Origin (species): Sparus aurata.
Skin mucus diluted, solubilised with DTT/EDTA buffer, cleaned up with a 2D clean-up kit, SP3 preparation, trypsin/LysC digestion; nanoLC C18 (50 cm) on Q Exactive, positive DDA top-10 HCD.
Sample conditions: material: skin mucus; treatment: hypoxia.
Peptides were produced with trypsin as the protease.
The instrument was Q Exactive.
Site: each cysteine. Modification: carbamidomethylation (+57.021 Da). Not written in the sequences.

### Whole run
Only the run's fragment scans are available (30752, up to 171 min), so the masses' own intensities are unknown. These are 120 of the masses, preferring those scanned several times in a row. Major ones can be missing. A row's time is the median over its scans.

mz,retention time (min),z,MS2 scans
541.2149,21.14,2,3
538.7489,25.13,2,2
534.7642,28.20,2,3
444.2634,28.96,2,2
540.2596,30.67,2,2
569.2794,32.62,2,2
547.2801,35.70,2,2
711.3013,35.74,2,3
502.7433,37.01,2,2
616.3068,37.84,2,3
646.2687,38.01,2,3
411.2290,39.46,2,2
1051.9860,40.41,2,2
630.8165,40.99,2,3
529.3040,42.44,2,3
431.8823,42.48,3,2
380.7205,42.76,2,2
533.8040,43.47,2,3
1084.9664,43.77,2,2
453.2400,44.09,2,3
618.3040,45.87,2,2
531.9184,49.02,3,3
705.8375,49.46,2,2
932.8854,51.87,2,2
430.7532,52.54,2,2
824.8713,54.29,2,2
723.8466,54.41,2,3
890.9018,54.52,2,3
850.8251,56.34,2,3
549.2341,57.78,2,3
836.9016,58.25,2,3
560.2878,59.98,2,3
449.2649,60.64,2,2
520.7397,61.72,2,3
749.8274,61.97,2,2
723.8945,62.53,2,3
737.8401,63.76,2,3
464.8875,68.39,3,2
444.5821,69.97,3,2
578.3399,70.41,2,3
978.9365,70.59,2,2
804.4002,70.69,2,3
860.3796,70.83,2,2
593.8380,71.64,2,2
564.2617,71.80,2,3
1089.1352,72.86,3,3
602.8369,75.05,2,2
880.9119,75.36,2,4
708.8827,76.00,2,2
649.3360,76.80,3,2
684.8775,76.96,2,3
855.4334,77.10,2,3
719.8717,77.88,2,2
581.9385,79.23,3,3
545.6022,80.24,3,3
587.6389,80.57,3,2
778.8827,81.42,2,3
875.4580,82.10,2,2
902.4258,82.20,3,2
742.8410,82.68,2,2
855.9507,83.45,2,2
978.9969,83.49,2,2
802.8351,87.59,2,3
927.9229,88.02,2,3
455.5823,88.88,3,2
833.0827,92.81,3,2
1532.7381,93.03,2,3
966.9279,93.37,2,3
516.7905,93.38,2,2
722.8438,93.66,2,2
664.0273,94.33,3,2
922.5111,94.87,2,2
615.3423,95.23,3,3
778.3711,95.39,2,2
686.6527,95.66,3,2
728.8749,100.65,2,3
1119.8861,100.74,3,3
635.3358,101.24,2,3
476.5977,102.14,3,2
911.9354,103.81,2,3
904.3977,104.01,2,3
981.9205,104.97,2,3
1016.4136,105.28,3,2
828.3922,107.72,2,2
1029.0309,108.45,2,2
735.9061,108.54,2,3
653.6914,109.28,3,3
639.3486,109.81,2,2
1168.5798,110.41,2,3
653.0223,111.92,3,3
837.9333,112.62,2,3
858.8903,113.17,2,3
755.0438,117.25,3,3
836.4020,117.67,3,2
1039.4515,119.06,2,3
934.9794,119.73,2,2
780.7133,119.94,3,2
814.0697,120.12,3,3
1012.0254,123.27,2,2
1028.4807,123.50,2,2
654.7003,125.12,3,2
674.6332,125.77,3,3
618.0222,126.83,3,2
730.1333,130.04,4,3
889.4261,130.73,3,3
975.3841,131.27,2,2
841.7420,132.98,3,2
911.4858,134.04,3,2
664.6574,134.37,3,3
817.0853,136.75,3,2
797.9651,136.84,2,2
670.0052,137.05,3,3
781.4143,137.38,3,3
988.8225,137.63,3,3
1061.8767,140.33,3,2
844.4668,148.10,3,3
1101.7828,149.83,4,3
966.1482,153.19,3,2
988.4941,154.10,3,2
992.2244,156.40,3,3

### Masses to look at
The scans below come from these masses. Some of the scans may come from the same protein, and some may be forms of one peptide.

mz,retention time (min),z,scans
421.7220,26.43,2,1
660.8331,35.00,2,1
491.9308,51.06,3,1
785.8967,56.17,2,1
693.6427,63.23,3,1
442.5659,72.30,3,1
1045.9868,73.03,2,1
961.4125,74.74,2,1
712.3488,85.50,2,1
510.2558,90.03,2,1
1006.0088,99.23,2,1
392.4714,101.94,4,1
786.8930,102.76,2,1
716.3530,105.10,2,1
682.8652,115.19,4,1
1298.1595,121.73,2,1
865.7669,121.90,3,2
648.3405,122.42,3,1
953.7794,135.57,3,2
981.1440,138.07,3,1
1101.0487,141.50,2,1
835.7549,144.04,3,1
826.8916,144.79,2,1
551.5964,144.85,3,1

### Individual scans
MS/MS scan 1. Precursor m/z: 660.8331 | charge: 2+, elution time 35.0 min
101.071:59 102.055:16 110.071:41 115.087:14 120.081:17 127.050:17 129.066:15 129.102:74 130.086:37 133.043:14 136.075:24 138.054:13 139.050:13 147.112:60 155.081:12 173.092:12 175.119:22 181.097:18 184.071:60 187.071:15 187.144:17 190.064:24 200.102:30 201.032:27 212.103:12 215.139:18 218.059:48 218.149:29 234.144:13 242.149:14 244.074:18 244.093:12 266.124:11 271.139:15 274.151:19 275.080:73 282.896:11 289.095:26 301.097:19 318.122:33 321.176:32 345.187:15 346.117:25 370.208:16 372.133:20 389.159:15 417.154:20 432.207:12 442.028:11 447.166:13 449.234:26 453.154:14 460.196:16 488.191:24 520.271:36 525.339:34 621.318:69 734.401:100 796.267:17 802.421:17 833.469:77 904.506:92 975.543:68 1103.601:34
Proposed peptide: GCGAAAVITAQSSK (0.99)
Interpreted peaks:
101.071 59 immonium Q
102.055 16 unknown
110.071 41 unknown
115.087 14 unknown
120.081 17 unknown
127.050 17 unknown
129.066 15 internal GA
129.102 74 y1-H2O
130.086 37 y1-NH3
133.043 14 immonium C(cam)
136.075 24 unknown
138.054 13 unknown
139.050 13 unknown
147.112 60 y1
155.081 12 internal TA-H2O
173.092 12 internal TA
175.119 22 unknown
181.097 18 unknown
184.071 60 unknown
187.071 15 unknown
187.144 17 internal IT-CO
190.064 24 a2
200.102 30 internal AQ
201.032 27 unknown
212.103 12 unknown
215.139 18 internal IT
218.059 48 b2
218.149 29 unknown
234.144 13 y2
242.149 14 internal AAV
244.074 18 unknown
244.093 12 unknown
266.124 11 unknown
271.139 15 internal GAAA
274.151 19 unknown
275.080 73 b3
282.896 11 unknown
289.095 26 internal CGA
301.097 19 unknown
318.122 33 a4
321.176 32 y3
345.187 15 unknown
346.117 25 b4
370.208 16 unknown
372.133 20 unknown
389.159 15 a5
417.154 20 b5
432.207 12 y4-NH3
442.028 11 unknown
447.166 13 unknown
449.234 26 y4
453.154 14 unknown
460.196 16 a6
488.191 24 b6
520.271 36 y5
525.339 34 unknown
621.318 69 y6
734.401 100 y7
796.267 17 unknown
802.421 17 unknown
833.469 77 y8
904.506 92 y9
975.543 68 y10
1103.601 34 y12

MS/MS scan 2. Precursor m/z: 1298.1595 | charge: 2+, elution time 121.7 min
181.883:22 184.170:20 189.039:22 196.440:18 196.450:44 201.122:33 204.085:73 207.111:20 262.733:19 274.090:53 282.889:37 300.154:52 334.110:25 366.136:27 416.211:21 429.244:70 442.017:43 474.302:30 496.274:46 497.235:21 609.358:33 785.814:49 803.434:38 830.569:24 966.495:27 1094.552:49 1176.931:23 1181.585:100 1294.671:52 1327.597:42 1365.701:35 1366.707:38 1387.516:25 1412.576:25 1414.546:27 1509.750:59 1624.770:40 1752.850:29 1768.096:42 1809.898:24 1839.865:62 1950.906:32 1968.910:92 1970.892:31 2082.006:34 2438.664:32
Proposed peptide: EGIITIESQDGSALSQYNSQSLVR (0.90)
Interpreted peaks:
181.883 22 unknown
184.170 20 unknown
189.039 22 unknown
196.440 18 unknown
196.450 44 unknown
201.122 33 internal LS
204.085 73 unknown
207.111 20 unknown
262.733 19 unknown
274.090 53 unknown
282.889 37 unknown
300.154 52 b3
334.110 25 unknown
366.136 27 unknown
416.211 21 internal SQSL
429.244 70 unknown
442.017 43 unknown
474.302 30 y4
496.274 46 b5-H2O
497.235 21 unknown
609.358 33 b6-H2O
785.814 49 unknown
803.434 38 y7
830.569 24 unknown
966.495 27 y8
1094.552 49 y9
1176.931 23 unknown
1181.585 100 y10
1294.671 52 y11
1327.597 42 unknown
1365.701 35 y12
1366.707 38 y12 isotope
1387.516 25 unknown
1412.576 25 unknown
1414.546 27 unknown
1509.750 59 y14
1624.770 40 y15
1752.850 29 y16
1768.096 42 unknown
1809.898 24 unknown
1839.865 62 y17
1950.906 32 y18-H2O
1968.910 92 y18
1970.892 31 unknown
2082.006 34 y19
2438.664 32 unknown

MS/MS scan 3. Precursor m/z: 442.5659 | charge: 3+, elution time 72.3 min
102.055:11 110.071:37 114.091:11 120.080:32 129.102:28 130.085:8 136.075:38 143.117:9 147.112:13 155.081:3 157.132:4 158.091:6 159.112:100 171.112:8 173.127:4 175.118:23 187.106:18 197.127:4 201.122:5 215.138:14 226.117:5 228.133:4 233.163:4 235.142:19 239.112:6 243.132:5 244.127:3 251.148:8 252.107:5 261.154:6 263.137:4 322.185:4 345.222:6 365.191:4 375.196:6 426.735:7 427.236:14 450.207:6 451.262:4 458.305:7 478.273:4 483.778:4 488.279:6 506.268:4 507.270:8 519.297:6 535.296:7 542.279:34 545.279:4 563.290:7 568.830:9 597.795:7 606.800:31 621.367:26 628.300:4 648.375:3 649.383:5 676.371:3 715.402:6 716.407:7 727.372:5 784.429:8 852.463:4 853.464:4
Proposed peptide: LEAERFEYLR (0.99)
Interpreted peaks:
102.055 11 immonium E
110.071 37 unknown
114.091 11 unknown
120.080 32 immonium F
129.102 28 unknown
130.085 8 unknown
136.075 38 immonium Y
143.117 9 unknown
147.112 13 unknown
155.081 3 unknown
157.132 4 unknown
158.091 6 y1-NH3
159.112 100 unknown
171.112 8 unknown
173.127 4 unknown
175.118 23 y1
187.106 18 unknown
197.127 4 unknown
201.122 5 unknown
215.138 14 a2
226.117 5 unknown
228.133 4 unknown
233.163 4 unknown
235.142 19 unknown
239.112 6 unknown
243.132 5 b2
244.127 3 unknown
251.148 8 unknown
252.107 5 unknown
261.154 6 unknown
263.137 4 unknown
322.185 4 unknown
345.222 6 unknown
365.191 4 unknown
375.196 6 unknown
426.735 7 unknown
427.236 14 unknown
450.207 6 unknown
451.262 4 y3
458.305 7 unknown
478.273 4 unknown
483.778 4 unknown
488.279 6 unknown
506.268 4 unknown
507.270 8 unknown
519.297 6 unknown
535.296 7 unknown
542.279 34 y8++
545.279 4 unknown
563.290 7 unknown
568.830 9 unknown
597.795 7 y9-H2O++
606.800 31 y9++
621.367 26 unknown
628.300 4 unknown
648.375 3 unknown
649.383 5 unknown
676.371 3 unknown
715.402 6 unknown
716.407 7 unknown
727.372 5 y5
784.429 8 unknown
852.463 4 unknown
853.464 4 unknown

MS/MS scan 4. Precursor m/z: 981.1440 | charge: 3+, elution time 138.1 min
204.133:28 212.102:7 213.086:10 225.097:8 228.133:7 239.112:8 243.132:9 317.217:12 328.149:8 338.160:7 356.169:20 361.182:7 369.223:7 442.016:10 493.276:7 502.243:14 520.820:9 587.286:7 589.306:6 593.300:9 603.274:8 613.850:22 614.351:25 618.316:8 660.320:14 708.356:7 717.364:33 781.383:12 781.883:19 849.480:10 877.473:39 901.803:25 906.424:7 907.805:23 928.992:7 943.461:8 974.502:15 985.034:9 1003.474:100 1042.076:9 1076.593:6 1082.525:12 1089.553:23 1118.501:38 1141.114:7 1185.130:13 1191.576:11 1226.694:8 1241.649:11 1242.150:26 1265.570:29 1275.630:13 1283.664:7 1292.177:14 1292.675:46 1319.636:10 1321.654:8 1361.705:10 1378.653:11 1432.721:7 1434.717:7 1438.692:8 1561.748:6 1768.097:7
Proposed peptide: SHPGPIQPETFQLELFDPSSNASVGER selected as M+2 (0.99)
Interpreted peaks:
204.133 28 unknown
212.102 7 unknown
213.086 10 unknown
225.097 8 b2
228.133 7 unknown
239.112 8 unknown
243.132 9 unknown
317.217 12 unknown
328.149 8 internal PET
338.160 7 unknown
356.169 20 unknown
361.182 7 y3
369.223 7 unknown
442.016 10 unknown
493.276 7 internal PGPIQ
502.243 14 y10++
520.820 9 unknown
587.286 7 b11-H2O++
589.306 6 b6
593.300 9 unknown
603.274 8 internal PETFQ
613.850 22 unknown
614.351 25 unknown
618.316 8 y6
660.320 14 b12++
708.356 7 unknown
717.364 33 b7
781.383 12 b14++
781.883 19 b14++ isotope
849.480 10 unknown
877.473 39 unknown
901.803 25 unknown
906.424 7 y9
907.805 23 unknown
928.992 7 unknown
943.461 8 b9
974.502 15 unknown
985.034 9 unknown
1003.474 100 y10
1042.076 9 unknown
1076.593 6 unknown
1082.525 12 unknown
1089.553 23 unknown
1118.501 38 y11
1141.114 7 unknown
1185.130 13 unknown
1191.576 11 b11
1226.694 8 unknown
1241.649 11 unknown
1242.150 26 unknown
1265.570 29 y12
1275.630 13 unknown
1283.664 7 unknown
1292.177 14 unknown
1292.675 46 unknown
1319.636 10 b12
1321.654 8 unknown
1361.705 10 unknown
1378.653 11 y13
1432.721 7 b13
1434.717 7 unknown
1438.692 8 unknown
1561.748 6 b14
1768.097 7 unknown

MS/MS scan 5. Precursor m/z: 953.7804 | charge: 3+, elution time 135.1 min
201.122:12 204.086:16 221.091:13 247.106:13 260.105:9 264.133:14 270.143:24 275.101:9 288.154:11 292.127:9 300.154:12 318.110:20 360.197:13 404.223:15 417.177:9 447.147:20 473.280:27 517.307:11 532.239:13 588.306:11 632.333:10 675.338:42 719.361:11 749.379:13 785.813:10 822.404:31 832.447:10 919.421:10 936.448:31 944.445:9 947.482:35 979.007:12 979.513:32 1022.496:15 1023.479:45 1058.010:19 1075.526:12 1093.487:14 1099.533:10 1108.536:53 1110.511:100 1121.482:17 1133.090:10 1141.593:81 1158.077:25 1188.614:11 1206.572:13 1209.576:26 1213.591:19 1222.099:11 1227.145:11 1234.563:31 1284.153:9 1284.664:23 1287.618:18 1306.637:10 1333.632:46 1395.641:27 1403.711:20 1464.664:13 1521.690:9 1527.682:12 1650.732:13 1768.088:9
Proposed peptide: GYADENIRDSIVMGEVSSNFSDLNAR (0.99)
Interpreted peaks:
201.122 12 internal SI
204.086 16 unknown
221.091 13 b2
247.106 13 unknown
260.105 9 unknown
264.133 14 a3
270.143 24 unknown
275.101 9 unknown
288.154 11 unknown
292.127 9 b3
300.154 12 unknown
318.110 20 internal MGE
360.197 13 y3
404.223 15 unknown
417.177 9 internal VMGE
447.147 20 unknown
473.280 27 y4
517.307 11 unknown
532.239 13 unknown
588.306 11 y5
632.333 10 unknown
675.338 42 y6
719.361 11 unknown
749.379 13 unknown
785.813 10 unknown
822.404 31 y7
832.447 10 unknown
919.421 10 b8
936.448 31 y8
944.445 9 unknown
947.482 35 unknown
979.007 12 unknown
979.513 32 unknown
1022.496 15 unknown
1023.479 45 y9
1058.010 19 unknown
1075.526 12 unknown
1093.487 14 y10-NH3
1099.533 10 unknown
1108.536 53 unknown
1110.511 100 y10
1121.482 17 b10
1133.090 10 unknown
1141.593 81 unknown
1158.077 25 unknown
1188.614 11 unknown
1206.572 13 a11
1209.576 26 y11
1213.591 19 unknown
1222.099 11 unknown
1227.145 11 unknown
1234.563 31 b11
1284.153 9 unknown
1284.664 23 unknown
1287.618 18 unknown
1306.637 10 unknown
1333.632 46 b12
1395.641 27 y13
1403.711 20 unknown
1464.664 13 b13
1521.690 9 b14
1527.682 12 unknown
1650.732 13 b15
1768.088 9 unknown

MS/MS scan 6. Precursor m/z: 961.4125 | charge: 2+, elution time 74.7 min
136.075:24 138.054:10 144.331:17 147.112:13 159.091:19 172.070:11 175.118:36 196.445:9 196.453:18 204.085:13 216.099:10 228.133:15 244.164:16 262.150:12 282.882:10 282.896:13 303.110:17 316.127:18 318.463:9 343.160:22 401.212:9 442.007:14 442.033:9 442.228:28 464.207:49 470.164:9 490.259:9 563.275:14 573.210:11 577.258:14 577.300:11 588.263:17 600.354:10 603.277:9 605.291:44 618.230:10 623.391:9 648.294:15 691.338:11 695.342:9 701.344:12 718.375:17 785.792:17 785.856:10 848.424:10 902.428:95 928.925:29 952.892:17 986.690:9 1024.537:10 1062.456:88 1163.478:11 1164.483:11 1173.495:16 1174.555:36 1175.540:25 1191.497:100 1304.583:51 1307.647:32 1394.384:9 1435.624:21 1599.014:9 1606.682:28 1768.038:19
Proposed peptide: WEGNMIECPNQVSSDR (0.99)
Interpreted peaks:
136.075 24 unknown
138.054 10 unknown
144.331 17 unknown
147.112 13 unknown
159.091 19 immonium W
172.070 11 internal GN
175.118 36 y1
196.445 9 unknown
196.453 18 unknown
204.085 13 unknown
216.099 10 unknown
228.133 15 internal QV
244.164 16 unknown
262.150 12 unknown
282.882 10 unknown
282.896 13 unknown
303.110 17 internal GNM
316.127 18 b2
318.463 9 unknown
343.160 22 unknown
401.212 9 unknown
442.007 14 unknown
442.033 9 unknown
442.228 28 unknown
464.207 49 y4
470.164 9 b4-NH3
490.259 9 unknown
563.275 14 y5
573.210 11 unknown
577.258 14 unknown
577.300 11 unknown
588.263 17 unknown
600.354 10 unknown
603.277 9 unknown
605.291 44 unknown
618.230 10 b5
623.391 9 unknown
648.294 15 unknown
691.338 11 y6
695.342 9 unknown
701.344 12 unknown
718.375 17 unknown
785.792 17 unknown
785.856 10 unknown
848.424 10 unknown
902.428 95 y8
928.925 29 unknown
952.892 17 parent-NH3++
986.690 9 unknown
1024.537 10 unknown
1062.456 88 y9
1163.478 11 unknown
1164.483 11 unknown
1173.495 16 y10-H2O
1174.555 36 unknown
1175.540 25 unknown
1191.497 100 y10
1304.583 51 y11
1307.647 32 unknown
1394.384 9 unknown
1435.624 21 y12
1599.014 9 unknown
1606.682 28 y14
1768.038 19 unknown

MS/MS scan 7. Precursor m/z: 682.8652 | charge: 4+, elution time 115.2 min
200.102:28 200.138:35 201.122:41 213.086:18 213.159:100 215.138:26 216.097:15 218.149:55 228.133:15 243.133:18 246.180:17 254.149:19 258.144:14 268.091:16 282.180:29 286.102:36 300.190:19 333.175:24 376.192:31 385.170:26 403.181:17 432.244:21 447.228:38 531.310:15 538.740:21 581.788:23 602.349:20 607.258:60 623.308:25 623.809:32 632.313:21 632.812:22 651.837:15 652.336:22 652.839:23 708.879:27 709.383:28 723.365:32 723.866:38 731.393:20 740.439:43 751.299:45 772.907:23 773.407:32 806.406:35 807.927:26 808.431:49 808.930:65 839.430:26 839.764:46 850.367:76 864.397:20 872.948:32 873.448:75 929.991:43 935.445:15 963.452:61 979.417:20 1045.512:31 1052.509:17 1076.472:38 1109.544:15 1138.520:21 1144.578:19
Proposed peptide: VLVSLLTAGRDESDKVDEAQAVVDAK (0.90)
Interpreted peaks:
200.102 28 unknown
200.138 35 y2-H2O
201.122 41 y2-NH3
213.086 18 unknown
213.159 100 b2
215.138 26 unknown
216.097 15 unknown
218.149 55 y2
228.133 15 unknown
243.133 18 unknown
246.180 17 unknown
254.149 19 unknown
258.144 14 unknown
268.091 16 unknown
282.180 29 internal LVS-H2O
286.102 36 unknown
300.190 19 internal LVS
333.175 24 y3
376.192 31 unknown
385.170 26 unknown
403.181 17 unknown
432.244 21 y4
447.228 38 unknown
531.310 15 y5
538.740 21 unknown
581.788 23 unknown
602.349 20 y6
607.258 60 unknown
623.308 25 unknown
623.809 32 unknown
632.313 21 unknown
632.812 22 unknown
651.837 15 unknown
652.336 22 unknown
652.839 23 unknown
708.879 27 unknown
709.383 28 unknown
723.365 32 unknown
723.866 38 unknown
731.393 20 unknown
740.439 43 unknown
751.299 45 unknown
772.907 23 unknown
773.407 32 unknown
806.406 35 y23+++
807.927 26 unknown
808.431 49 unknown
808.930 65 unknown
839.430 26 y24+++
839.764 46 y24+++ isotope
850.367 76 unknown
864.397 20 unknown
872.948 32 unknown
873.448 75 unknown
929.991 43 unknown
935.445 15 unknown
963.452 61 unknown
979.417 20 unknown
1045.512 31 y10
1052.509 17 y20++
1076.472 38 unknown
1109.544 15 unknown
1138.520 21 unknown
1144.578 19 y11

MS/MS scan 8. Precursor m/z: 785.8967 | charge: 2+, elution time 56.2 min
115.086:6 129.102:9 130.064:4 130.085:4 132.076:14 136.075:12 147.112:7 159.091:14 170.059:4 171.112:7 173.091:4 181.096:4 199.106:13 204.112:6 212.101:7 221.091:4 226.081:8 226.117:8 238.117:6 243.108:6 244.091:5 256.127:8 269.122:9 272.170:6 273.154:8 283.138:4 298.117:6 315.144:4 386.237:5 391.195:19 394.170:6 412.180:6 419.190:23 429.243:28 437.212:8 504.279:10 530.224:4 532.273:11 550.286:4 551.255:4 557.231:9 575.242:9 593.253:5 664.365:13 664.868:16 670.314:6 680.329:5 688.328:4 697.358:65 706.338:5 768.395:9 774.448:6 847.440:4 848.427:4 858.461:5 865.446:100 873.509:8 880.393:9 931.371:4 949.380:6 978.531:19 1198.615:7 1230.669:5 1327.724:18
Proposed peptide: SSPTGYLPAPGNPNAK (0.90)
Interpreted peaks:
115.086 6 unknown
129.102 9 y1-H2O
130.064 4 unknown
130.085 4 y1-NH3
132.076 14 unknown
136.075 12 immonium Y
147.112 7 y1
159.091 14 unknown
170.059 4 unknown
171.112 7 internal PT-CO
173.091 4 unknown
181.096 4 internal PT-H2O
199.106 13 internal PT
204.112 6 unknown
212.101 7 internal NP
221.091 4 internal GY
226.081 8 unknown
226.117 8 internal APG
238.117 6 internal PTG-H2O
243.108 6 unknown
244.091 5 unknown
256.127 8 internal PTG
269.122 9 internal PGN
272.170 6 unknown
273.154 8 unknown
283.138 4 internal PNA
298.117 6 unknown
315.144 4 unknown
386.237 5 unknown
391.195 19 unknown
394.170 6 unknown
412.180 6 b5-H2O
419.190 23 internal PTGY
429.243 28 y4
437.212 8 internal PAPGN
504.279 10 unknown
530.224 4 unknown
532.273 11 internal PTGYL
550.286 4 unknown
551.255 4 internal PGNPNA
557.231 9 unknown
575.242 9 b6-H2O
593.253 5 b6
664.365 13 unknown
664.868 16 unknown
670.314 6 unknown
680.329 5 y7-NH3
688.328 4 b7-H2O
697.358 65 y7
706.338 5 b7
768.395 9 y8
774.448 6 unknown
847.440 4 unknown
848.427 4 y9-NH3
858.461 5 unknown
865.446 100 y9
873.509 8 unknown
880.393 9 unknown
931.371 4 unknown
949.380 6 unknown
978.531 19 y10
1198.615 7 y12
1230.669 5 unknown
1327.724 18 unknown

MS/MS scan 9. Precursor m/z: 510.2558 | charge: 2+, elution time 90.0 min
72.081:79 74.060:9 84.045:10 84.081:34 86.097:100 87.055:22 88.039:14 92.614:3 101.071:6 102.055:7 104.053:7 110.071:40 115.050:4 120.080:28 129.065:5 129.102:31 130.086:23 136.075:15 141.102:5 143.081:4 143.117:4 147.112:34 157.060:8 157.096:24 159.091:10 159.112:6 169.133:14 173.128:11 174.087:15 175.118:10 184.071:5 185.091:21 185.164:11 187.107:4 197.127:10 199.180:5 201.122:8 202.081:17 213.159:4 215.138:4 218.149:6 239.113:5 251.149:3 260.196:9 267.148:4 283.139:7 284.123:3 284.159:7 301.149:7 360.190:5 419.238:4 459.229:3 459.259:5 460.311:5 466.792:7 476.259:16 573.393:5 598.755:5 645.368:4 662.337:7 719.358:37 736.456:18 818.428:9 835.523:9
Proposed peptide: NSVGWGPFR (0.99)
Interpreted peaks:
72.081 79 immonium V
74.060 9 unknown
84.045 10 unknown
84.081 34 unknown
86.097 100 unknown
87.055 22 a1
88.039 14 unknown
92.614 3 unknown
101.071 6 unknown
102.055 7 unknown
104.053 7 unknown
110.071 40 unknown
115.050 4 unknown
120.080 28 immonium F
129.065 5 unknown
129.102 31 unknown
130.086 23 unknown
136.075 15 unknown
141.102 5 unknown
143.081 4 unknown
143.117 4 unknown
147.112 34 unknown
157.060 8 unknown
157.096 24 unknown
159.091 10 immonium W
159.112 6 unknown
169.133 14 unknown
173.128 11 unknown
174.087 15 a2
175.118 10 y1
184.071 5 b2-H2O
185.091 21 unknown
185.164 11 unknown
187.107 4 unknown
197.127 10 unknown
199.180 5 unknown
201.122 8 unknown
202.081 17 b2
213.159 4 unknown
215.138 4 unknown
218.149 6 unknown
239.113 5 unknown
251.149 3 unknown
260.196 9 unknown
267.148 4 unknown
283.139 7 b3-H2O
284.123 3 b3-NH3
284.159 7 unknown
301.149 7 b3
360.190 5 unknown
419.238 4 y3
459.229 3 y4-NH3
459.259 5 unknown
460.311 5 unknown
466.792 7 unknown
476.259 16 y4
573.393 5 unknown
598.755 5 unknown
645.368 4 unknown
662.337 7 y5
719.358 37 y6
736.456 18 unknown
818.428 9 y7
835.523 9 unknown

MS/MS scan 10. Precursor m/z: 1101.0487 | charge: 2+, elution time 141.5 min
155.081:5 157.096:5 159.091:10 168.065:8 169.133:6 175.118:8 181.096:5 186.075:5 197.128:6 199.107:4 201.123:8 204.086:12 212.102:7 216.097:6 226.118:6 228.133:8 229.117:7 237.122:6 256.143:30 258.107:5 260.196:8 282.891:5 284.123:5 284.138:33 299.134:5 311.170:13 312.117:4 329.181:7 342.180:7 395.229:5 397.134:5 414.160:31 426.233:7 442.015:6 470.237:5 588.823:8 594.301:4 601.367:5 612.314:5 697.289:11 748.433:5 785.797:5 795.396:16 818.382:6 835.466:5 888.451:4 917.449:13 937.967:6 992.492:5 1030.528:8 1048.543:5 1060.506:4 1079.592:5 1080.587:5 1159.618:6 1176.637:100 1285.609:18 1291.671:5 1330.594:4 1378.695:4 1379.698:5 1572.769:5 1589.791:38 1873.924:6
Proposed peptide: LSQPWPNSDPPFSFQNVIK (0.90)
Interpreted peaks:
155.081 5 unknown
157.096 5 unknown
159.091 10 immonium W
168.065 8 unknown
169.133 6 unknown
175.118 8 unknown
181.096 5 unknown
186.075 5 unknown
197.128 6 unknown
199.107 4 unknown
201.123 8 b2
204.086 12 unknown
212.102 7 internal PN
216.097 6 internal SQ
226.118 6 internal QP
228.133 8 unknown
229.117 7 unknown
237.122 6 unknown
256.143 30 internal PW-CO
258.107 5 unknown
260.196 8 y2
282.891 5 unknown
284.123 5 unknown
284.138 33 internal PW
299.134 5 internal PNS
311.170 13 b3-H2O
312.117 4 unknown
329.181 7 b3
342.180 7 internal PPF
395.229 5 unknown
397.134 5 unknown
414.160 31 internal PNSD
426.233 7 b4
442.015 6 unknown
470.237 5 unknown
588.823 8 y10++
594.301 4 b5-H2O
601.367 5 y5
612.314 5 b5
697.289 11 internal PWPNSD
748.433 5 y6
785.797 5 unknown
795.396 16 y14++
818.382 6 unknown
835.466 5 y7
888.451 4 unknown
917.449 13 unknown
937.967 6 unknown
992.492 5 unknown
1030.528 8 unknown
1048.543 5 unknown
1060.506 4 unknown
1079.592 5 y9
1080.587 5 y9 isotope
1159.618 6 y10-NH3
1176.637 100 y10
1285.609 18 unknown
1291.671 5 y11
1330.594 4 unknown
1378.695 4 y12
1379.698 5 y12 isotope
1572.769 5 y14-NH3
1589.791 38 y14
1873.924 6 unknown

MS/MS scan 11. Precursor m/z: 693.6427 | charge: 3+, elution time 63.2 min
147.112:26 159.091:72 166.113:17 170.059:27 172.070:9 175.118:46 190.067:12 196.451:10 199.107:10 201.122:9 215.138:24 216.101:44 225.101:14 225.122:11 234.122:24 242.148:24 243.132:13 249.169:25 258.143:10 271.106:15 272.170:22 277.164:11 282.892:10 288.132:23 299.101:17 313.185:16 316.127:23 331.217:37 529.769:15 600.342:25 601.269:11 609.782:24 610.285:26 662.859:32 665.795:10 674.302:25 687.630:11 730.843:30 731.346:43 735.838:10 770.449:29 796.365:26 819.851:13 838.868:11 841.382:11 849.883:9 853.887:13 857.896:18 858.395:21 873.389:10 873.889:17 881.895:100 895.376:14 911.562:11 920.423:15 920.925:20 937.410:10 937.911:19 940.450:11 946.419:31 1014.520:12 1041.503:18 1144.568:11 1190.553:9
Proposed peptide: WEGNMIECPNQVSSDRR selected as M+1 (0.99)
Interpreted peaks:
147.112 26 unknown
159.091 72 immonium W
166.113 17 y2++
170.059 27 unknown
172.070 9 internal GN
175.118 46 y1
190.067 12 unknown
196.451 10 unknown
199.107 10 unknown
201.122 9 unknown
215.138 24 internal IE-CO
216.101 44 unknown
225.101 14 unknown
225.122 11 internal IE-H2O
234.122 24 unknown
242.148 24 unknown
243.132 13 internal IE
249.169 25 unknown
258.143 10 unknown
271.106 15 unknown
272.170 22 unknown
277.164 11 unknown
282.892 10 unknown
288.132 23 a2
299.101 17 unknown
313.185 16 unknown
316.127 23 b2
331.217 37 y2
529.769 15 y9++
600.342 25 unknown
601.269 11 y10-NH3++
609.782 24 y10++
610.285 26 y10++ isotope
662.859 32 unknown
665.795 10 y11-NH3++
674.302 25 y11++
687.630 11 parent-NH3+++
730.843 30 y12++
731.346 43 y12++ isotope
735.838 10 unknown
770.449 29 unknown
796.365 26 y13++
819.851 13 unknown
838.868 11 unknown
841.382 11 unknown
849.883 9 unknown
853.887 13 unknown
857.896 18 unknown
858.395 21 unknown
873.389 10 y15-NH3++
873.889 17 y15-NH3++ isotope
881.895 100 y15++
895.376 14 unknown
911.562 11 unknown
920.423 15 unknown
920.925 20 unknown
937.410 10 y16-H2O++
937.911 19 y16-NH3++
940.450 11 unknown
946.419 31 y16++
1014.520 12 unknown
1041.503 18 y9-NH3
1144.568 11 unknown
1190.553 9 unknown

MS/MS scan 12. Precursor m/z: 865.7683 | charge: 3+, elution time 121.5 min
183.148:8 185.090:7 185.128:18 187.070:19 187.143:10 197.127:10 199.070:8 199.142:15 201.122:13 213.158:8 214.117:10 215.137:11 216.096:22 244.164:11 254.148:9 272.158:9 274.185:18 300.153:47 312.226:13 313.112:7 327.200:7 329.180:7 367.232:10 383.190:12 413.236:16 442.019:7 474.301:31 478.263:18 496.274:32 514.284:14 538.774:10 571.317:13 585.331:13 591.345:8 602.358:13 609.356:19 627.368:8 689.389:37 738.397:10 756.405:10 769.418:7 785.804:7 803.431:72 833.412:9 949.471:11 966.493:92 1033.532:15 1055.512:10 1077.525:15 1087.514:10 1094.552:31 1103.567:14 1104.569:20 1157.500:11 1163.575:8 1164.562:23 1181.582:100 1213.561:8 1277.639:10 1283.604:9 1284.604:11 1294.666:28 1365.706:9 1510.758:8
Same neutral mass as scan 2, at another charge and at about the same time. Shared peaks include scan 2's b3, y4, y7, y8, y9, y10, y11 and y12.
Proposed peptide: EGIITIESQDGSALSQYNSQSLVR (0.99)
Interpreted peaks:
183.148 8 unknown
185.090 7 unknown
185.128 18 internal AL
187.070 19 b2
187.143 10 internal IT-CO
197.127 10 internal IT-H2O
199.070 8 unknown
199.142 15 unknown
201.122 13 internal LS
213.158 8 internal LV
214.117 10 unknown
215.137 11 internal IT
216.096 22 internal SQ
244.164 11 unknown
254.148 9 unknown
272.158 9 a3
274.185 18 y2
300.153 47 b3
312.226 13 unknown
313.112 7 unknown
327.200 7 unknown
329.180 7 internal LSQ
367.232 10 unknown
383.190 12 unknown
413.236 16 b4
442.019 7 unknown
474.301 31 y4
478.263 18 unknown
496.274 32 b5-H2O
514.284 14 b5
538.774 10 y9-H2O++
571.317 13 unknown
585.331 13 y5-NH3
591.345 8 unknown
602.358 13 y5
609.356 19 b6-H2O
627.368 8 b6
689.389 37 y6
738.397 10 b7-H2O
756.405 10 b7
769.418 7 unknown
785.804 7 unknown
803.431 72 y7
833.412 9 unknown
949.471 11 y8-NH3
966.493 92 y8
1033.532 15 unknown
1055.512 10 unknown
1077.525 15 y9-NH3
1087.514 10 unknown
1094.552 31 y9
1103.567 14 unknown
1104.569 20 unknown
1157.500 11 unknown
1163.575 8 y10-H2O
1164.562 23 y10-NH3
1181.582 100 y10
1213.561 8 b12-NH3
1277.639 10 y11-NH3
1283.604 9 b13-H2O
1284.604 11 b13-H2O isotope
1294.666 28 y11
1365.706 9 y12
1510.758 8 unknown

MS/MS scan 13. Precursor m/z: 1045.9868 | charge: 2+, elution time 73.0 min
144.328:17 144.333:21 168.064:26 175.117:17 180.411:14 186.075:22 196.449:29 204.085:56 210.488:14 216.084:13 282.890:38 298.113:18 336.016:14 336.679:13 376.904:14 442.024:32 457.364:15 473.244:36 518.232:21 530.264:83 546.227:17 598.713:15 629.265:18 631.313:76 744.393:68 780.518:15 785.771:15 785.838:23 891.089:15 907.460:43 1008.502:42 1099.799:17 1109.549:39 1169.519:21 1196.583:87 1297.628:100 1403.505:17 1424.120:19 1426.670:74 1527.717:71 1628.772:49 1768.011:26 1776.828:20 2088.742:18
Proposed peptide: GGGGSFTTETSTTYITGPGGSR (0.99)
Interpreted peaks:
144.328 17 unknown
144.333 21 unknown
168.064 26 unknown
175.117 17 y1
180.411 14 unknown
186.075 22 unknown
196.449 29 unknown
204.085 56 unknown
210.488 14 unknown
216.084 13 unknown
282.890 38 unknown
298.113 18 b5-H2O
336.016 14 unknown
336.679 13 unknown
376.904 14 unknown
442.024 32 unknown
457.364 15 unknown
473.244 36 y5
518.232 21 unknown
530.264 83 y6
546.227 17 b7-H2O
598.713 15 unknown
629.265 18 unknown
631.313 76 y7
744.393 68 y8
780.518 15 unknown
785.771 15 unknown
785.838 23 unknown
891.089 15 unknown
907.460 43 y9
1008.502 42 y10
1099.799 17 unknown
1109.549 39 y11
1169.519 21 unknown
1196.583 87 y12
1297.628 100 y13
1403.505 17 unknown
1424.120 19 unknown
1426.670 74 y14
1527.717 71 y15
1628.772 49 y16
1768.011 26 unknown
1776.828 20 unknown
2088.742 18 unknown

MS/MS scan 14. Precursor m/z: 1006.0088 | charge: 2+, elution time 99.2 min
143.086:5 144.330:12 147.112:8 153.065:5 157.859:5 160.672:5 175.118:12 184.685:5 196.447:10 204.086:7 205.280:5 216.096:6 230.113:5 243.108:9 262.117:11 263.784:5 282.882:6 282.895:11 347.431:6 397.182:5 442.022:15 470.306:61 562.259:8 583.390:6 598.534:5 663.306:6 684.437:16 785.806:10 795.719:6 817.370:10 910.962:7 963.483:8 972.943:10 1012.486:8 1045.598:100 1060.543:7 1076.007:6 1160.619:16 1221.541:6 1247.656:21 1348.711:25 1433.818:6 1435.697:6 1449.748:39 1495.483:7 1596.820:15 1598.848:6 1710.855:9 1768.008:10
Proposed peptide: ATQNFTTSDPTYTIPVVR (0.99)
Interpreted peaks:
143.086 5 unknown
144.330 12 unknown
147.112 8 unknown
153.065 5 unknown
157.859 5 unknown
160.672 5 unknown
175.118 12 y1
184.685 5 unknown
196.447 10 unknown
204.086 7 unknown
205.280 5 unknown
216.096 6 unknown
230.113 5 internal TQ
243.108 9 internal QN
262.117 11 internal NF
263.784 5 unknown
282.882 6 unknown
282.895 11 unknown
347.431 6 unknown
397.182 5 b4-H2O
442.022 15 unknown
470.306 61 y4
562.259 8 b5
583.390 6 y5
598.534 5 unknown
663.306 6 b6
684.437 16 y6
785.806 10 unknown
795.719 6 unknown
817.370 10 unknown
910.962 7 y16-H2O++
963.483 8 unknown
972.943 10 unknown
1012.486 8 unknown
1045.598 100 y9
1060.543 7 unknown
1076.007 6 unknown
1160.619 16 y10
1221.541 6 unknown
1247.656 21 y11
1348.711 25 y12
1433.818 6 unknown
1435.697 6 unknown
1449.748 39 y13
1495.483 7 unknown
1596.820 15 y14
1598.848 6 unknown
1710.855 9 y15
1768.008 10 unknown

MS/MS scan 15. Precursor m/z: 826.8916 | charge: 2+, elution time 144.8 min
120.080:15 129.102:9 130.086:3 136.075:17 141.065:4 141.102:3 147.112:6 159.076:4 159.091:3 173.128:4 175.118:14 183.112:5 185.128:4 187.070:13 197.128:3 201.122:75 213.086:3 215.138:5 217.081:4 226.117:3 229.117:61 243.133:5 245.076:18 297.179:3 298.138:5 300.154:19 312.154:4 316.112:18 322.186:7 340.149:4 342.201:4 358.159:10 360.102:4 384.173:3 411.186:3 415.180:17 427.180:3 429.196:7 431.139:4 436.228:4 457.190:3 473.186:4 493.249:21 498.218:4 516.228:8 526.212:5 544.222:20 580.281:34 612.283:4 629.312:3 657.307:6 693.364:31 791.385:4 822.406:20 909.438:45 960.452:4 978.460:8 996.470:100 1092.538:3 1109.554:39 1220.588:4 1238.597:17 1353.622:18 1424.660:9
Proposed peptide: DLADELSSELSGNFR (0.99)
Interpreted peaks:
120.080 15 immonium F
129.102 9 unknown
130.086 3 unknown
136.075 17 unknown
141.065 4 unknown
141.102 3 unknown
147.112 6 unknown
159.076 4 internal AD-CO
159.091 3 unknown
173.128 4 unknown
175.118 14 y1
183.112 5 unknown
185.128 4 internal LA
187.070 13 internal AD
197.128 3 unknown
201.122 75 a2
213.086 3 unknown
215.138 5 internal EL-CO
217.081 4 internal SE
226.117 3 unknown
229.117 61 b2
243.133 5 internal EL
245.076 18 internal DE
297.179 3 unknown
298.138 5 unknown
300.154 19 b3
312.154 4 unknown
316.112 18 internal ADE
322.186 7 y2
340.149 4 internal DEL-H2O
342.201 4 unknown
358.159 10 internal DEL
360.102 4 unknown
384.173 3 unknown
411.186 3 unknown
415.180 17 b4
427.180 3 unknown
429.196 7 internal LADE
431.139 4 unknown
436.228 4 y3
457.190 3 unknown
473.186 4 unknown
493.249 21 y4
498.218 4 unknown
516.228 8 a5
526.212 5 b5-H2O
544.222 20 b5
580.281 34 y5
612.283 4 unknown
629.312 3 a6
657.307 6 b6
693.364 31 y6
791.385 4 unknown
822.406 20 y7
909.438 45 y8
960.452 4 unknown
978.460 8 y9-H2O
996.470 100 y9
1092.538 3 unknown
1109.554 39 y10
1220.588 4 y11-H2O
1238.597 17 y11
1353.622 18 y12
1424.660 9 y13

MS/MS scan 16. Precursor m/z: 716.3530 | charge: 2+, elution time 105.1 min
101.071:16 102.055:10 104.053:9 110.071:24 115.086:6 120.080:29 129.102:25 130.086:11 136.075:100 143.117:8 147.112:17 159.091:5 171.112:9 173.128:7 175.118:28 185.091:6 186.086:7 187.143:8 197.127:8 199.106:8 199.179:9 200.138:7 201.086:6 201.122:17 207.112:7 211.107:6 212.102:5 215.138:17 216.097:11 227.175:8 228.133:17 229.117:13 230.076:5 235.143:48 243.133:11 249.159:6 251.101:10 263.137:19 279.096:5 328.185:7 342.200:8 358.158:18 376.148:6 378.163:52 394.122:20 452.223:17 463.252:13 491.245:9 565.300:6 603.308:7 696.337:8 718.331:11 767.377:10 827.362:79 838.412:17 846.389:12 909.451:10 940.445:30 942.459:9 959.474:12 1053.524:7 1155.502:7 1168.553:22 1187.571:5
Proposed peptide: no reliable match
Some peaks fit a peptide that may have been co-isolated: YDDMAAAMMSVTK [z=2] - y1 = 147.112; b2 = 279.096; b3 = 394.122; y5 = 565.300; y7 = 767.377; y8 = 838.412; y9 = 909.451

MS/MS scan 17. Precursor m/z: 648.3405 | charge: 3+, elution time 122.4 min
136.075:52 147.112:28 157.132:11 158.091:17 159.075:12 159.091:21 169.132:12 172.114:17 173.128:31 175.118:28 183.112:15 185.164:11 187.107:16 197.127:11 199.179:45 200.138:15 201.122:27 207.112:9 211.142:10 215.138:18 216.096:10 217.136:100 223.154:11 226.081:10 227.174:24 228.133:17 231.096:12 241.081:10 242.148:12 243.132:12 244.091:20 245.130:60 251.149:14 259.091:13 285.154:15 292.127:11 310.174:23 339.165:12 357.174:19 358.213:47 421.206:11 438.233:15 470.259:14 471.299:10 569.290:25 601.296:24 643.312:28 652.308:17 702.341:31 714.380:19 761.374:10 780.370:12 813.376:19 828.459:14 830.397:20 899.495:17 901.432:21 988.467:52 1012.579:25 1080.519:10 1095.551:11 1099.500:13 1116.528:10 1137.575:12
Proposed peptide: MLLIENLQSAQTYQYK (0.90)
Interpreted peaks:
136.075 52 immonium Y
147.112 28 y1
157.132 11 unknown
158.091 17 unknown
159.075 12 internal SA
159.091 21 unknown
169.132 12 unknown
172.114 17 unknown
173.128 31 unknown
175.118 28 unknown
183.112 15 unknown
185.164 11 unknown
187.107 16 unknown
197.127 11 unknown
199.179 45 internal LL-CO
200.138 15 internal NL-CO
201.122 27 unknown
207.112 9 unknown
211.142 10 unknown
215.138 18 internal IE-CO
216.096 10 internal QS
217.136 100 a2
223.154 11 unknown
226.081 10 internal EN-H2O
227.174 24 internal LL
228.133 17 internal NL
231.096 12 unknown
241.081 10 unknown
242.148 12 internal LQ
243.132 12 internal IE
244.091 20 internal EN
245.130 60 b2
251.149 14 unknown
259.091 13 unknown
285.154 15 unknown
292.127 11 internal YQ
310.174 23 y2
339.165 12 internal IEN-H2O
357.174 19 internal IEN
358.213 47 b3
421.206 11 y3-NH3
438.233 15 y3
470.259 14 internal LIEN
471.299 10 b4
569.290 25 unknown
601.296 24 y4
643.312 28 unknown
652.308 17 unknown
702.341 31 y5
714.380 19 b6
761.374 10 unknown
780.370 12 unknown
813.376 19 y6-NH3
828.459 14 unknown
830.397 20 y6
899.495 17 unknown
901.432 21 y7
988.467 52 y8
1012.579 25 unknown
1080.519 10 unknown
1095.551 11 unknown
1099.500 13 y9-NH3
1116.528 10 y9
1137.575 12 unknown

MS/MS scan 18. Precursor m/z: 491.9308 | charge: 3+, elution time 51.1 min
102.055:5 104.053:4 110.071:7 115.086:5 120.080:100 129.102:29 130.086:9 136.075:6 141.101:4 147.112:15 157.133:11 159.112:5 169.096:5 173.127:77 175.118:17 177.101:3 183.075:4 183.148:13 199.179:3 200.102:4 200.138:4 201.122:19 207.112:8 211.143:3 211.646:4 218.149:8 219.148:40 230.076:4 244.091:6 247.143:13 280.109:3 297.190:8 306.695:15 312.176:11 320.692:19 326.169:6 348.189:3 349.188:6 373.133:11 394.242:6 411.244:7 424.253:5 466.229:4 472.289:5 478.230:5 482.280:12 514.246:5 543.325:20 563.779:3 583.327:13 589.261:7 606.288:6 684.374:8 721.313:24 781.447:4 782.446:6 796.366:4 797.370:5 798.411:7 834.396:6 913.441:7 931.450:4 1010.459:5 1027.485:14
Proposed peptide: FVKPAPIDQEMAK (0.99)
Interpreted peaks:
102.055 5 immonium E
104.053 4 immonium M
110.071 7 unknown
115.086 5 unknown
120.080 100 immonium F
129.102 29 y1-H2O
130.086 9 y1-NH3
136.075 6 unknown
141.101 4 internal PA-CO
147.112 15 y1
157.133 11 unknown
159.112 5 unknown
169.096 5 internal PA
173.127 77 unknown
175.118 17 unknown
177.101 3 unknown
183.075 4 unknown
183.148 13 internal PI-CO
199.179 3 unknown
200.102 4 unknown
200.138 4 y2-H2O
201.122 19 y2-NH3
207.112 8 unknown
211.143 3 internal PI
211.646 4 unknown
218.149 8 y2
219.148 40 a2
230.076 4 unknown
244.091 6 internal DQ
247.143 13 b2
280.109 3 unknown
297.190 8 internal KPA
306.695 15 unknown
312.176 11 b6-NH3++
320.692 19 b6++
326.169 6 internal PID
348.189 3 unknown
349.188 6 y3
373.133 11 internal DQE
394.242 6 internal KPAP
411.244 7 unknown
424.253 5 unknown
466.229 4 y8++
472.289 5 b4
478.230 5 y4
482.280 12 unknown
514.246 5 unknown
543.325 20 b5
563.779 3 unknown
583.327 13 unknown
589.261 7 y5-NH3
606.288 6 y5
684.374 8 unknown
721.313 24 y6
781.447 4 unknown
782.446 6 unknown
796.366 4 unknown
797.370 5 unknown
798.411 7 unknown
834.396 6 y7
913.441 7 y8-H2O
931.450 4 y8
1010.459 5 unknown
1027.485 14 unknown
Probably co-isolated: SLFVNDNTTAVHR [z=3] - y1 = 175.118; b3 = 348.189; y3 = 411.244; y4 = 482.280; y5 = 583.327; y6 = 684.374; y7 = 798.411; y9 = 1027.485

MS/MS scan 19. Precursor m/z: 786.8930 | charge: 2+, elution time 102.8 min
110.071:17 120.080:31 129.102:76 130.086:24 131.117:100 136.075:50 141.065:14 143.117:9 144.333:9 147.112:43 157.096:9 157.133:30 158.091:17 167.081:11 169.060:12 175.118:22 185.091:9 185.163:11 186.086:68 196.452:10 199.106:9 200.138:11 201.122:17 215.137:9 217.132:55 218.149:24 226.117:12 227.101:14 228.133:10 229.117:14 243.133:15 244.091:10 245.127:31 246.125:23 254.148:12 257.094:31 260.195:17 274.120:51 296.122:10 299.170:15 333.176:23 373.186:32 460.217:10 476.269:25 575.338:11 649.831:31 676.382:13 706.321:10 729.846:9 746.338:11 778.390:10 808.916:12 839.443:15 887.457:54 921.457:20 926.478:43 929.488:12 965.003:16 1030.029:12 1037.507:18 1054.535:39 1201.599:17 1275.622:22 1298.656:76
Proposed peptide: LCPFQSYTVSELK selected as M+1 (0.99)
Interpreted peaks:
110.071 17 unknown
120.080 31 immonium F
129.102 76 y1-H2O
130.086 24 y1-NH3
131.117 100 unknown
136.075 50 immonium Y
141.065 14 unknown
143.117 9 unknown
144.333 9 unknown
147.112 43 y1
157.096 9 unknown
157.133 30 unknown
158.091 17 unknown
167.081 11 unknown
169.060 12 unknown
175.118 22 unknown
185.091 9 unknown
185.163 11 unknown
186.086 68 unknown
196.452 10 unknown
199.106 9 unknown
200.138 11 unknown
201.122 17 unknown
215.137 9 unknown
217.132 55 unknown
218.149 24 unknown
226.117 12 unknown
227.101 14 unknown
228.133 10 unknown
229.117 14 unknown
243.133 15 unknown
244.091 10 unknown
245.127 31 unknown
246.125 23 a2
254.148 12 unknown
257.094 31 unknown
260.195 17 y2
274.120 51 b2
296.122 10 unknown
299.170 15 unknown
333.176 23 unknown
373.186 32 internal PFQ
460.217 10 internal PFQS
476.269 25 y4
575.338 11 y5
649.831 31 y11++
676.382 13 y6
706.321 10 unknown
729.846 9 y12++
746.338 11 unknown
778.390 10 unknown
808.916 12 unknown
839.443 15 y7
887.457 54 unknown
921.457 20 unknown
926.478 43 y8
929.488 12 unknown
965.003 16 unknown
1030.029 12 unknown
1037.507 18 y9-NH3
1054.535 39 y9
1201.599 17 y10
1275.622 22 unknown
1298.656 76 y11

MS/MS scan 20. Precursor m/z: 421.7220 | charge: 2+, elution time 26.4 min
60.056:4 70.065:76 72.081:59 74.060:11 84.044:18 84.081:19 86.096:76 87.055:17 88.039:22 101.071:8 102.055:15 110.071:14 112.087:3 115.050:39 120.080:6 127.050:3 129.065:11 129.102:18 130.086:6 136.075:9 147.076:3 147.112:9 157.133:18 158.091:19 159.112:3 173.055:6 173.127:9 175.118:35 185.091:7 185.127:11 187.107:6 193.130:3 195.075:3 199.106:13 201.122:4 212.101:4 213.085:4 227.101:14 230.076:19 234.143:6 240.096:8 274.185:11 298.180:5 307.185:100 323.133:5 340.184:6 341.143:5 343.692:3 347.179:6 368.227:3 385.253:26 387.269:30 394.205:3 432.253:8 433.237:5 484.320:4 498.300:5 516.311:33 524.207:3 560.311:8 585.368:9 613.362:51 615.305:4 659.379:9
Proposed peptide: GGDPELVR (0.99)
Interpreted peaks:
60.056 4 unknown
70.065 76 immonium P
72.081 59 immonium V
74.060 11 unknown
84.044 18 immonium E-H2O
84.081 19 unknown
86.096 76 immonium L/I
87.055 17 a2
88.039 22 immonium D
101.071 8 unknown
102.055 15 immonium E
110.071 14 unknown
112.087 3 immonium R-NH3
115.050 39 b2
120.080 6 unknown
127.050 3 unknown
129.065 11 unknown
129.102 18 unknown
130.086 6 unknown
136.075 9 unknown
147.076 3 unknown
147.112 9 unknown
157.133 18 unknown
158.091 19 y1-NH3
159.112 3 unknown
173.055 6 internal GD
173.127 9 unknown
175.118 35 y1
185.091 7 internal DP-CO
185.127 11 unknown
187.107 6 unknown
193.130 3 unknown
195.075 3 unknown
199.106 13 internal PE-CO
201.122 4 unknown
212.101 4 unknown
213.085 4 internal DP
227.101 14 internal PE
230.076 19 b3
234.143 6 unknown
240.096 8 unknown
274.185 11 y2
298.180 5 y5-H2O++
307.185 100 y5++
323.133 5 unknown
340.184 6 internal PEL
341.143 5 unknown
343.692 3 unknown
347.179 6 unknown
368.227 3 unknown
385.253 26 unknown
387.269 30 y3
394.205 3 unknown
432.253 8 unknown
433.237 5 unknown
484.320 4 unknown
498.300 5 y4-H2O
516.311 33 y4
524.207 3 unknown
560.311 8 unknown
585.368 9 unknown
613.362 51 y5
615.305 4 unknown
659.379 9 unknown

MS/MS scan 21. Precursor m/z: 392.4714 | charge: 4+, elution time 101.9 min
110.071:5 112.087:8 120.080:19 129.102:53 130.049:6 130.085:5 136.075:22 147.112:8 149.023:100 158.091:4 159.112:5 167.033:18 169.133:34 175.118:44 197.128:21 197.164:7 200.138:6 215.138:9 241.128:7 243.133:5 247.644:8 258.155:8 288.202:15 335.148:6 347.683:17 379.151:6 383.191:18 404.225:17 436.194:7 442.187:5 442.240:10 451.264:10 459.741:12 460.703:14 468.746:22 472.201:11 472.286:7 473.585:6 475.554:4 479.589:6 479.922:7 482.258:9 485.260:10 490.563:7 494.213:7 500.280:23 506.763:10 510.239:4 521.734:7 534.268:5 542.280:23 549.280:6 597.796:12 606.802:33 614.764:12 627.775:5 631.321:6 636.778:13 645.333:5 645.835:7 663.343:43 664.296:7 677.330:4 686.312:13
Relative to scan 3, the neutral mass is about 241.18 Da heavier. Shared peaks include scan 3's y1, y3, y8++ and y9++.
Proposed peptide: IKLEAERFEYLR (0.99)
Interpreted peaks:
110.071 5 unknown
112.087 8 immonium R-NH3
120.080 19 immonium F
129.102 53 unknown
130.049 6 unknown
130.085 5 unknown
136.075 22 immonium Y
147.112 8 unknown
149.023 100 unknown
158.091 4 y1-NH3
159.112 5 unknown
167.033 18 unknown
169.133 34 b3-H2O++
175.118 44 y1
197.128 21 unknown
197.164 7 unknown
200.138 6 unknown
215.138 9 unknown
241.128 7 unknown
243.133 5 unknown
247.644 8 unknown
258.155 8 unknown
288.202 15 y2
335.148 6 unknown
347.683 17 unknown
379.151 6 unknown
383.191 18 unknown
404.225 17 unknown
436.194 7 unknown
442.187 5 unknown
442.240 10 y6++
451.264 10 y3
459.741 12 unknown
460.703 14 unknown
468.746 22 unknown
472.201 11 unknown
472.286 7 unknown
473.585 6 unknown
475.554 4 unknown
479.589 6 unknown
479.922 7 unknown
482.258 9 unknown
485.260 10 y11+++
490.563 7 unknown
494.213 7 unknown
500.280 23 unknown
506.763 10 y7++
510.239 4 unknown
521.734 7 unknown
534.268 5 unknown
542.280 23 y8++
549.280 6 unknown
597.796 12 y9-H2O++
606.802 33 y9++
614.764 12 unknown
627.775 5 unknown
631.321 6 unknown
636.778 13 unknown
645.333 5 unknown
645.835 7 unknown
663.343 43 y10++
664.296 7 unknown
677.330 4 unknown
686.312 13 unknown

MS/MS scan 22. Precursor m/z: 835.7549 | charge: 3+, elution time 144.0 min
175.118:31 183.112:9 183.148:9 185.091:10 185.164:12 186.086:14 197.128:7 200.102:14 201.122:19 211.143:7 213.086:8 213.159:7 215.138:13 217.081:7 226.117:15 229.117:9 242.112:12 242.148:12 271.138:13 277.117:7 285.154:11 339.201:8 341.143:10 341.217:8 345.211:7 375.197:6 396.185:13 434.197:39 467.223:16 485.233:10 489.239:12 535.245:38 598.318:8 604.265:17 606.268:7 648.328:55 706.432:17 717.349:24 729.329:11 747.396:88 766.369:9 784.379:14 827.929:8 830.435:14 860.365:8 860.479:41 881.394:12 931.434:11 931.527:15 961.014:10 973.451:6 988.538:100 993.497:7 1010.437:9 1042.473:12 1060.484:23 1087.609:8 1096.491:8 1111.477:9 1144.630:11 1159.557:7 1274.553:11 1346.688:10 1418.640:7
Proposed peptide: EVGQALDAFEVDSGVGAIVITGSDR (0.99)
Interpreted peaks:
175.118 31 y1
183.112 9 unknown
183.148 9 unknown
185.091 10 unknown
185.164 12 internal IV-CO
186.086 14 internal GQ
197.128 7 internal IT-H2O
200.102 14 internal QA
201.122 19 a2
211.143 7 unknown
213.086 8 unknown
213.159 7 internal IV
215.138 13 internal IT
217.081 7 unknown
226.117 15 unknown
229.117 9 b2
242.112 12 unknown
242.148 12 internal GAI
271.138 13 unknown
277.117 7 internal FE
285.154 11 internal VGQ
339.201 8 unknown
341.143 10 unknown
341.217 8 internal VGAI
345.211 7 unknown
375.197 6 unknown
396.185 13 b4-H2O
434.197 39 y4
467.223 16 b5-H2O
485.233 10 b5
489.239 12 unknown
535.245 38 y5
598.318 8 b6
604.265 17 unknown
606.268 7 unknown
648.328 55 y6
706.432 17 unknown
717.349 24 unknown
729.329 11 unknown
747.396 88 y7
766.369 9 b8-H2O
784.379 14 b8
827.929 8 unknown
830.435 14 unknown
860.365 8 unknown
860.479 41 y8
881.394 12 unknown
931.434 11 unknown
931.527 15 unknown
961.014 10 unknown
973.451 6 unknown
988.538 100 y10
993.497 7 unknown
1010.437 9 unknown
1042.473 12 b10-H2O
1060.484 23 b10
1087.609 8 y11
1096.491 8 unknown
1111.477 9 unknown
1144.630 11 y12
1159.557 7 b11
1274.553 11 unknown
1346.688 10 y14
1418.640 7 b14

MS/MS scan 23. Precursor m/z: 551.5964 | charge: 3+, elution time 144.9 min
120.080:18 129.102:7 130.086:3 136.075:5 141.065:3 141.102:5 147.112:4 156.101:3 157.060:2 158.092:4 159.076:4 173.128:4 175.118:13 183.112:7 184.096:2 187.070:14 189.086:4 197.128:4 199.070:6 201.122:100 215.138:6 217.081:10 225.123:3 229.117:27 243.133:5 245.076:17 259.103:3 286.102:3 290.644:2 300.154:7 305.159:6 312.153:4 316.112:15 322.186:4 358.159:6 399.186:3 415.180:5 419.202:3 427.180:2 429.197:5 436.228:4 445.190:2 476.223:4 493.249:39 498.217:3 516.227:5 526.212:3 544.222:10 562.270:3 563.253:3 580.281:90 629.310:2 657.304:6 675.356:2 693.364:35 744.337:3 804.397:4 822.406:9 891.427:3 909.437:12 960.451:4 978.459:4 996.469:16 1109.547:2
Same neutral mass as scan 15, in a different charge state and at about the same time. Shared peaks include that scan's y3, y4, y5, y6, y7, y8, y9 and y10.
Proposed peptide: DLADELSSELSGNFR (0.99)
Interpreted peaks:
120.080 18 immonium F
129.102 7 unknown
130.086 3 unknown
136.075 5 unknown
141.065 3 unknown
141.102 5 unknown
147.112 4 unknown
156.101 3 unknown
157.060 2 unknown
158.092 4 y1-NH3
159.076 4 internal AD-CO
173.128 4 unknown
175.118 13 y1
183.112 7 unknown
184.096 2 unknown
187.070 14 internal AD
189.086 4 internal SE-CO
197.128 4 unknown
199.070 6 internal SE-H2O
201.122 100 a2
215.138 6 internal EL-CO
217.081 10 internal SE
225.123 3 internal EL-H2O
229.117 27 b2
243.133 5 internal EL
245.076 17 internal DE
259.103 3 internal SGN
286.102 3 unknown
290.644 2 y5++
300.154 7 b3
305.159 6 y2-NH3
312.153 4 unknown
316.112 15 internal ADE
322.186 4 y2
358.159 6 internal DEL
399.186 3 unknown
415.180 5 b4
419.202 3 y3-NH3
427.180 2 unknown
429.197 5 internal LADE
436.228 4 y3
445.190 2 internal DELS
476.223 4 y4-NH3
493.249 39 y4
498.217 3 unknown
516.227 5 a5
526.212 3 b5-H2O
544.222 10 b5
562.270 3 y5-H2O
563.253 3 y5-NH3
580.281 90 y5
629.310 2 a6
657.304 6 b6
675.356 2 y6-H2O
693.364 35 y6
744.337 3 b7
804.397 4 y7-H2O
822.406 9 y7
891.427 3 y8-H2O
909.437 12 y8
960.451 4 unknown
978.459 4 y9-H2O
996.469 16 y9
1109.547 2 y10

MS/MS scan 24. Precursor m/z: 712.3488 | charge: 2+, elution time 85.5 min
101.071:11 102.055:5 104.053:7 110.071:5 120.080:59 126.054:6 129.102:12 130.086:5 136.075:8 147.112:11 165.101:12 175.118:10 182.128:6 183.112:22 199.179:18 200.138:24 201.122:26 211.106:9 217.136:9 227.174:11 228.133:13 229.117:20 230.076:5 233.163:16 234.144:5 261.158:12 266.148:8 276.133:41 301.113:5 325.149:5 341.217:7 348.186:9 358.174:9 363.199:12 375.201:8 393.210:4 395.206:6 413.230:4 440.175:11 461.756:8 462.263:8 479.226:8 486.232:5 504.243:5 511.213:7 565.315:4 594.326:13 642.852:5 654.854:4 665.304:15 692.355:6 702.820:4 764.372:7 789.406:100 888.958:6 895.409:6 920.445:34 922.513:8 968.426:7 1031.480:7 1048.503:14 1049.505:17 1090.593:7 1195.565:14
Proposed peptide: EVFQMPTEVSTR (0.99)
Interpreted peaks:
101.071 11 immonium Q
102.055 5 a1
104.053 7 immonium M
110.071 5 unknown
120.080 59 immonium F
126.054 6 unknown
129.102 12 unknown
130.086 5 unknown
136.075 8 unknown
147.112 11 unknown
165.101 12 unknown
175.118 10 y1
182.128 6 unknown
183.112 22 unknown
199.179 18 unknown
200.138 24 unknown
201.122 26 a2
211.106 9 b2-H2O
217.136 9 unknown
227.174 11 unknown
228.133 13 unknown
229.117 20 b2
230.076 5 unknown
233.163 16 unknown
234.144 5 unknown
261.158 12 unknown
266.148 8 unknown
276.133 41 internal FQ
301.113 5 unknown
325.149 5 unknown
341.217 7 unknown
348.186 9 a3
358.174 9 b3-H2O
363.199 12 y3
375.201 8 internal VFQ
393.210 4 unknown
395.206 6 y7++
413.230 4 unknown
440.175 11 unknown
461.756 8 unknown
462.263 8 y4
479.226 8 unknown
486.232 5 b4-H2O
504.243 5 b4
511.213 7 unknown
565.315 4 unknown
594.326 13 unknown
642.852 5 unknown
654.854 4 unknown
665.304 15 unknown
692.355 6 y6
702.820 4 unknown
764.372 7 unknown
789.406 100 y7
888.958 6 unknown
895.409 6 unknown
920.445 34 y8
922.513 8 unknown
968.426 7 unknown
1031.480 7 y9-NH3
1048.503 14 y9
1049.505 17 y9 isotope
1090.593 7 unknown
1195.565 14 y10
Probably co-isolated: QVNDAMVWMNSK [z=2] - y1 = 147.112; b2 = 228.133; y2 = 234.144; y4 = 479.226; y5 = 665.304; y6 = 764.372; y7 = 895.409

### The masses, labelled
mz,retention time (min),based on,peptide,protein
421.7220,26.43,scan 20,GGDPELVR,SARS1
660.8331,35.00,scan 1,GCGAAAVITAQSSK,a variant or close relative of ITGB4
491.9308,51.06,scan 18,FVKPAPIDQEMAK,SARS1
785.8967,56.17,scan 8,SSPTGYLPAPGNPNAK,ITGB4
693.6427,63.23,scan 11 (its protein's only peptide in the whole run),WEGNMIECPNQVSSDRR selected as M+1,Uncharacterized LOC115589137 (A0A671TRU1) (rests on one peptide)
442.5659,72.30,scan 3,LEAERFEYLR,SARS1
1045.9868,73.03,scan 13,GGGGSFTTETSTTYITGPGGSR,ITGB4
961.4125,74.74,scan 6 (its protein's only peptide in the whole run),WEGNMIECPNQVSSDR,Uncharacterized LOC115589137 (A0A671TRU1) (rests on one peptide)
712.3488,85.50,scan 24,EVFQMPTEVSTR,ITGB4
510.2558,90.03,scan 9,NSVGWGPFR,ITGB4
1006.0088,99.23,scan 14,ATQNFTTSDPTYTIPVVR,ITGB4
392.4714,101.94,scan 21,IKLEAERFEYLR,SARS1
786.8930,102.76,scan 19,LCPFQSYTVSELK selected as M+1,ITGB4
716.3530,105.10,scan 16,unknown,-
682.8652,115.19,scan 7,VLVSLLTAGRDESDKVDEAQAVVDAK,a variant or close relative of ANXA4
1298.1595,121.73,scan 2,EGIITIESQDGSALSQYNSQSLVR,ITGB4
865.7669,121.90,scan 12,EGIITIESQDGSALSQYNSQSLVR,ITGB4
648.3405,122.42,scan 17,MLLIENLQSAQTYQYK,ITGB4
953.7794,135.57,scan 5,GYADENIRDSIVMGEVSSNFSDLNAR,ITGB4
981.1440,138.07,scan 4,SHPGPIQPETFQLELFDPSSNASVGER selected as M+2,ITGB4
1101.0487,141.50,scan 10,LSQPWPNSDPPFSFQNVIK,ITGB4
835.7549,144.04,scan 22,EVGQALDAFEVDSGVGAIVITGSDR,ECH
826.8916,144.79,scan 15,DLADELSSELSGNFR,ANXA4
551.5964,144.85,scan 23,DLADELSSELSGNFR,ANXA4

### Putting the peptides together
- Scans 1, 2, 4, 5, 8, 9, 10, 12, 13, 14, 17, 19 and 24: 12 peptides of Integrin beta (ITGB4, A0A671XA95) or of its close relatives.
- Scans 3, 18, 20 and 21: 4 peptides of Serine--tRNA ligase, cytoplasmic (SARS1, A0A671UBC4). These scans cover residues 55-62, 164-175 and 512-524 of its 553 residues.
- Scans 6 and 11: 2 peptides of Uncharacterized LOC115589137 (LOC115589137, A0A671TRU1). These scans cover residues 114-130 of its 295 residues.
- Scans 7, 15 and 23: 2 peptides of Annexin (ANXA4, A0A671WMU2) or of its close relatives.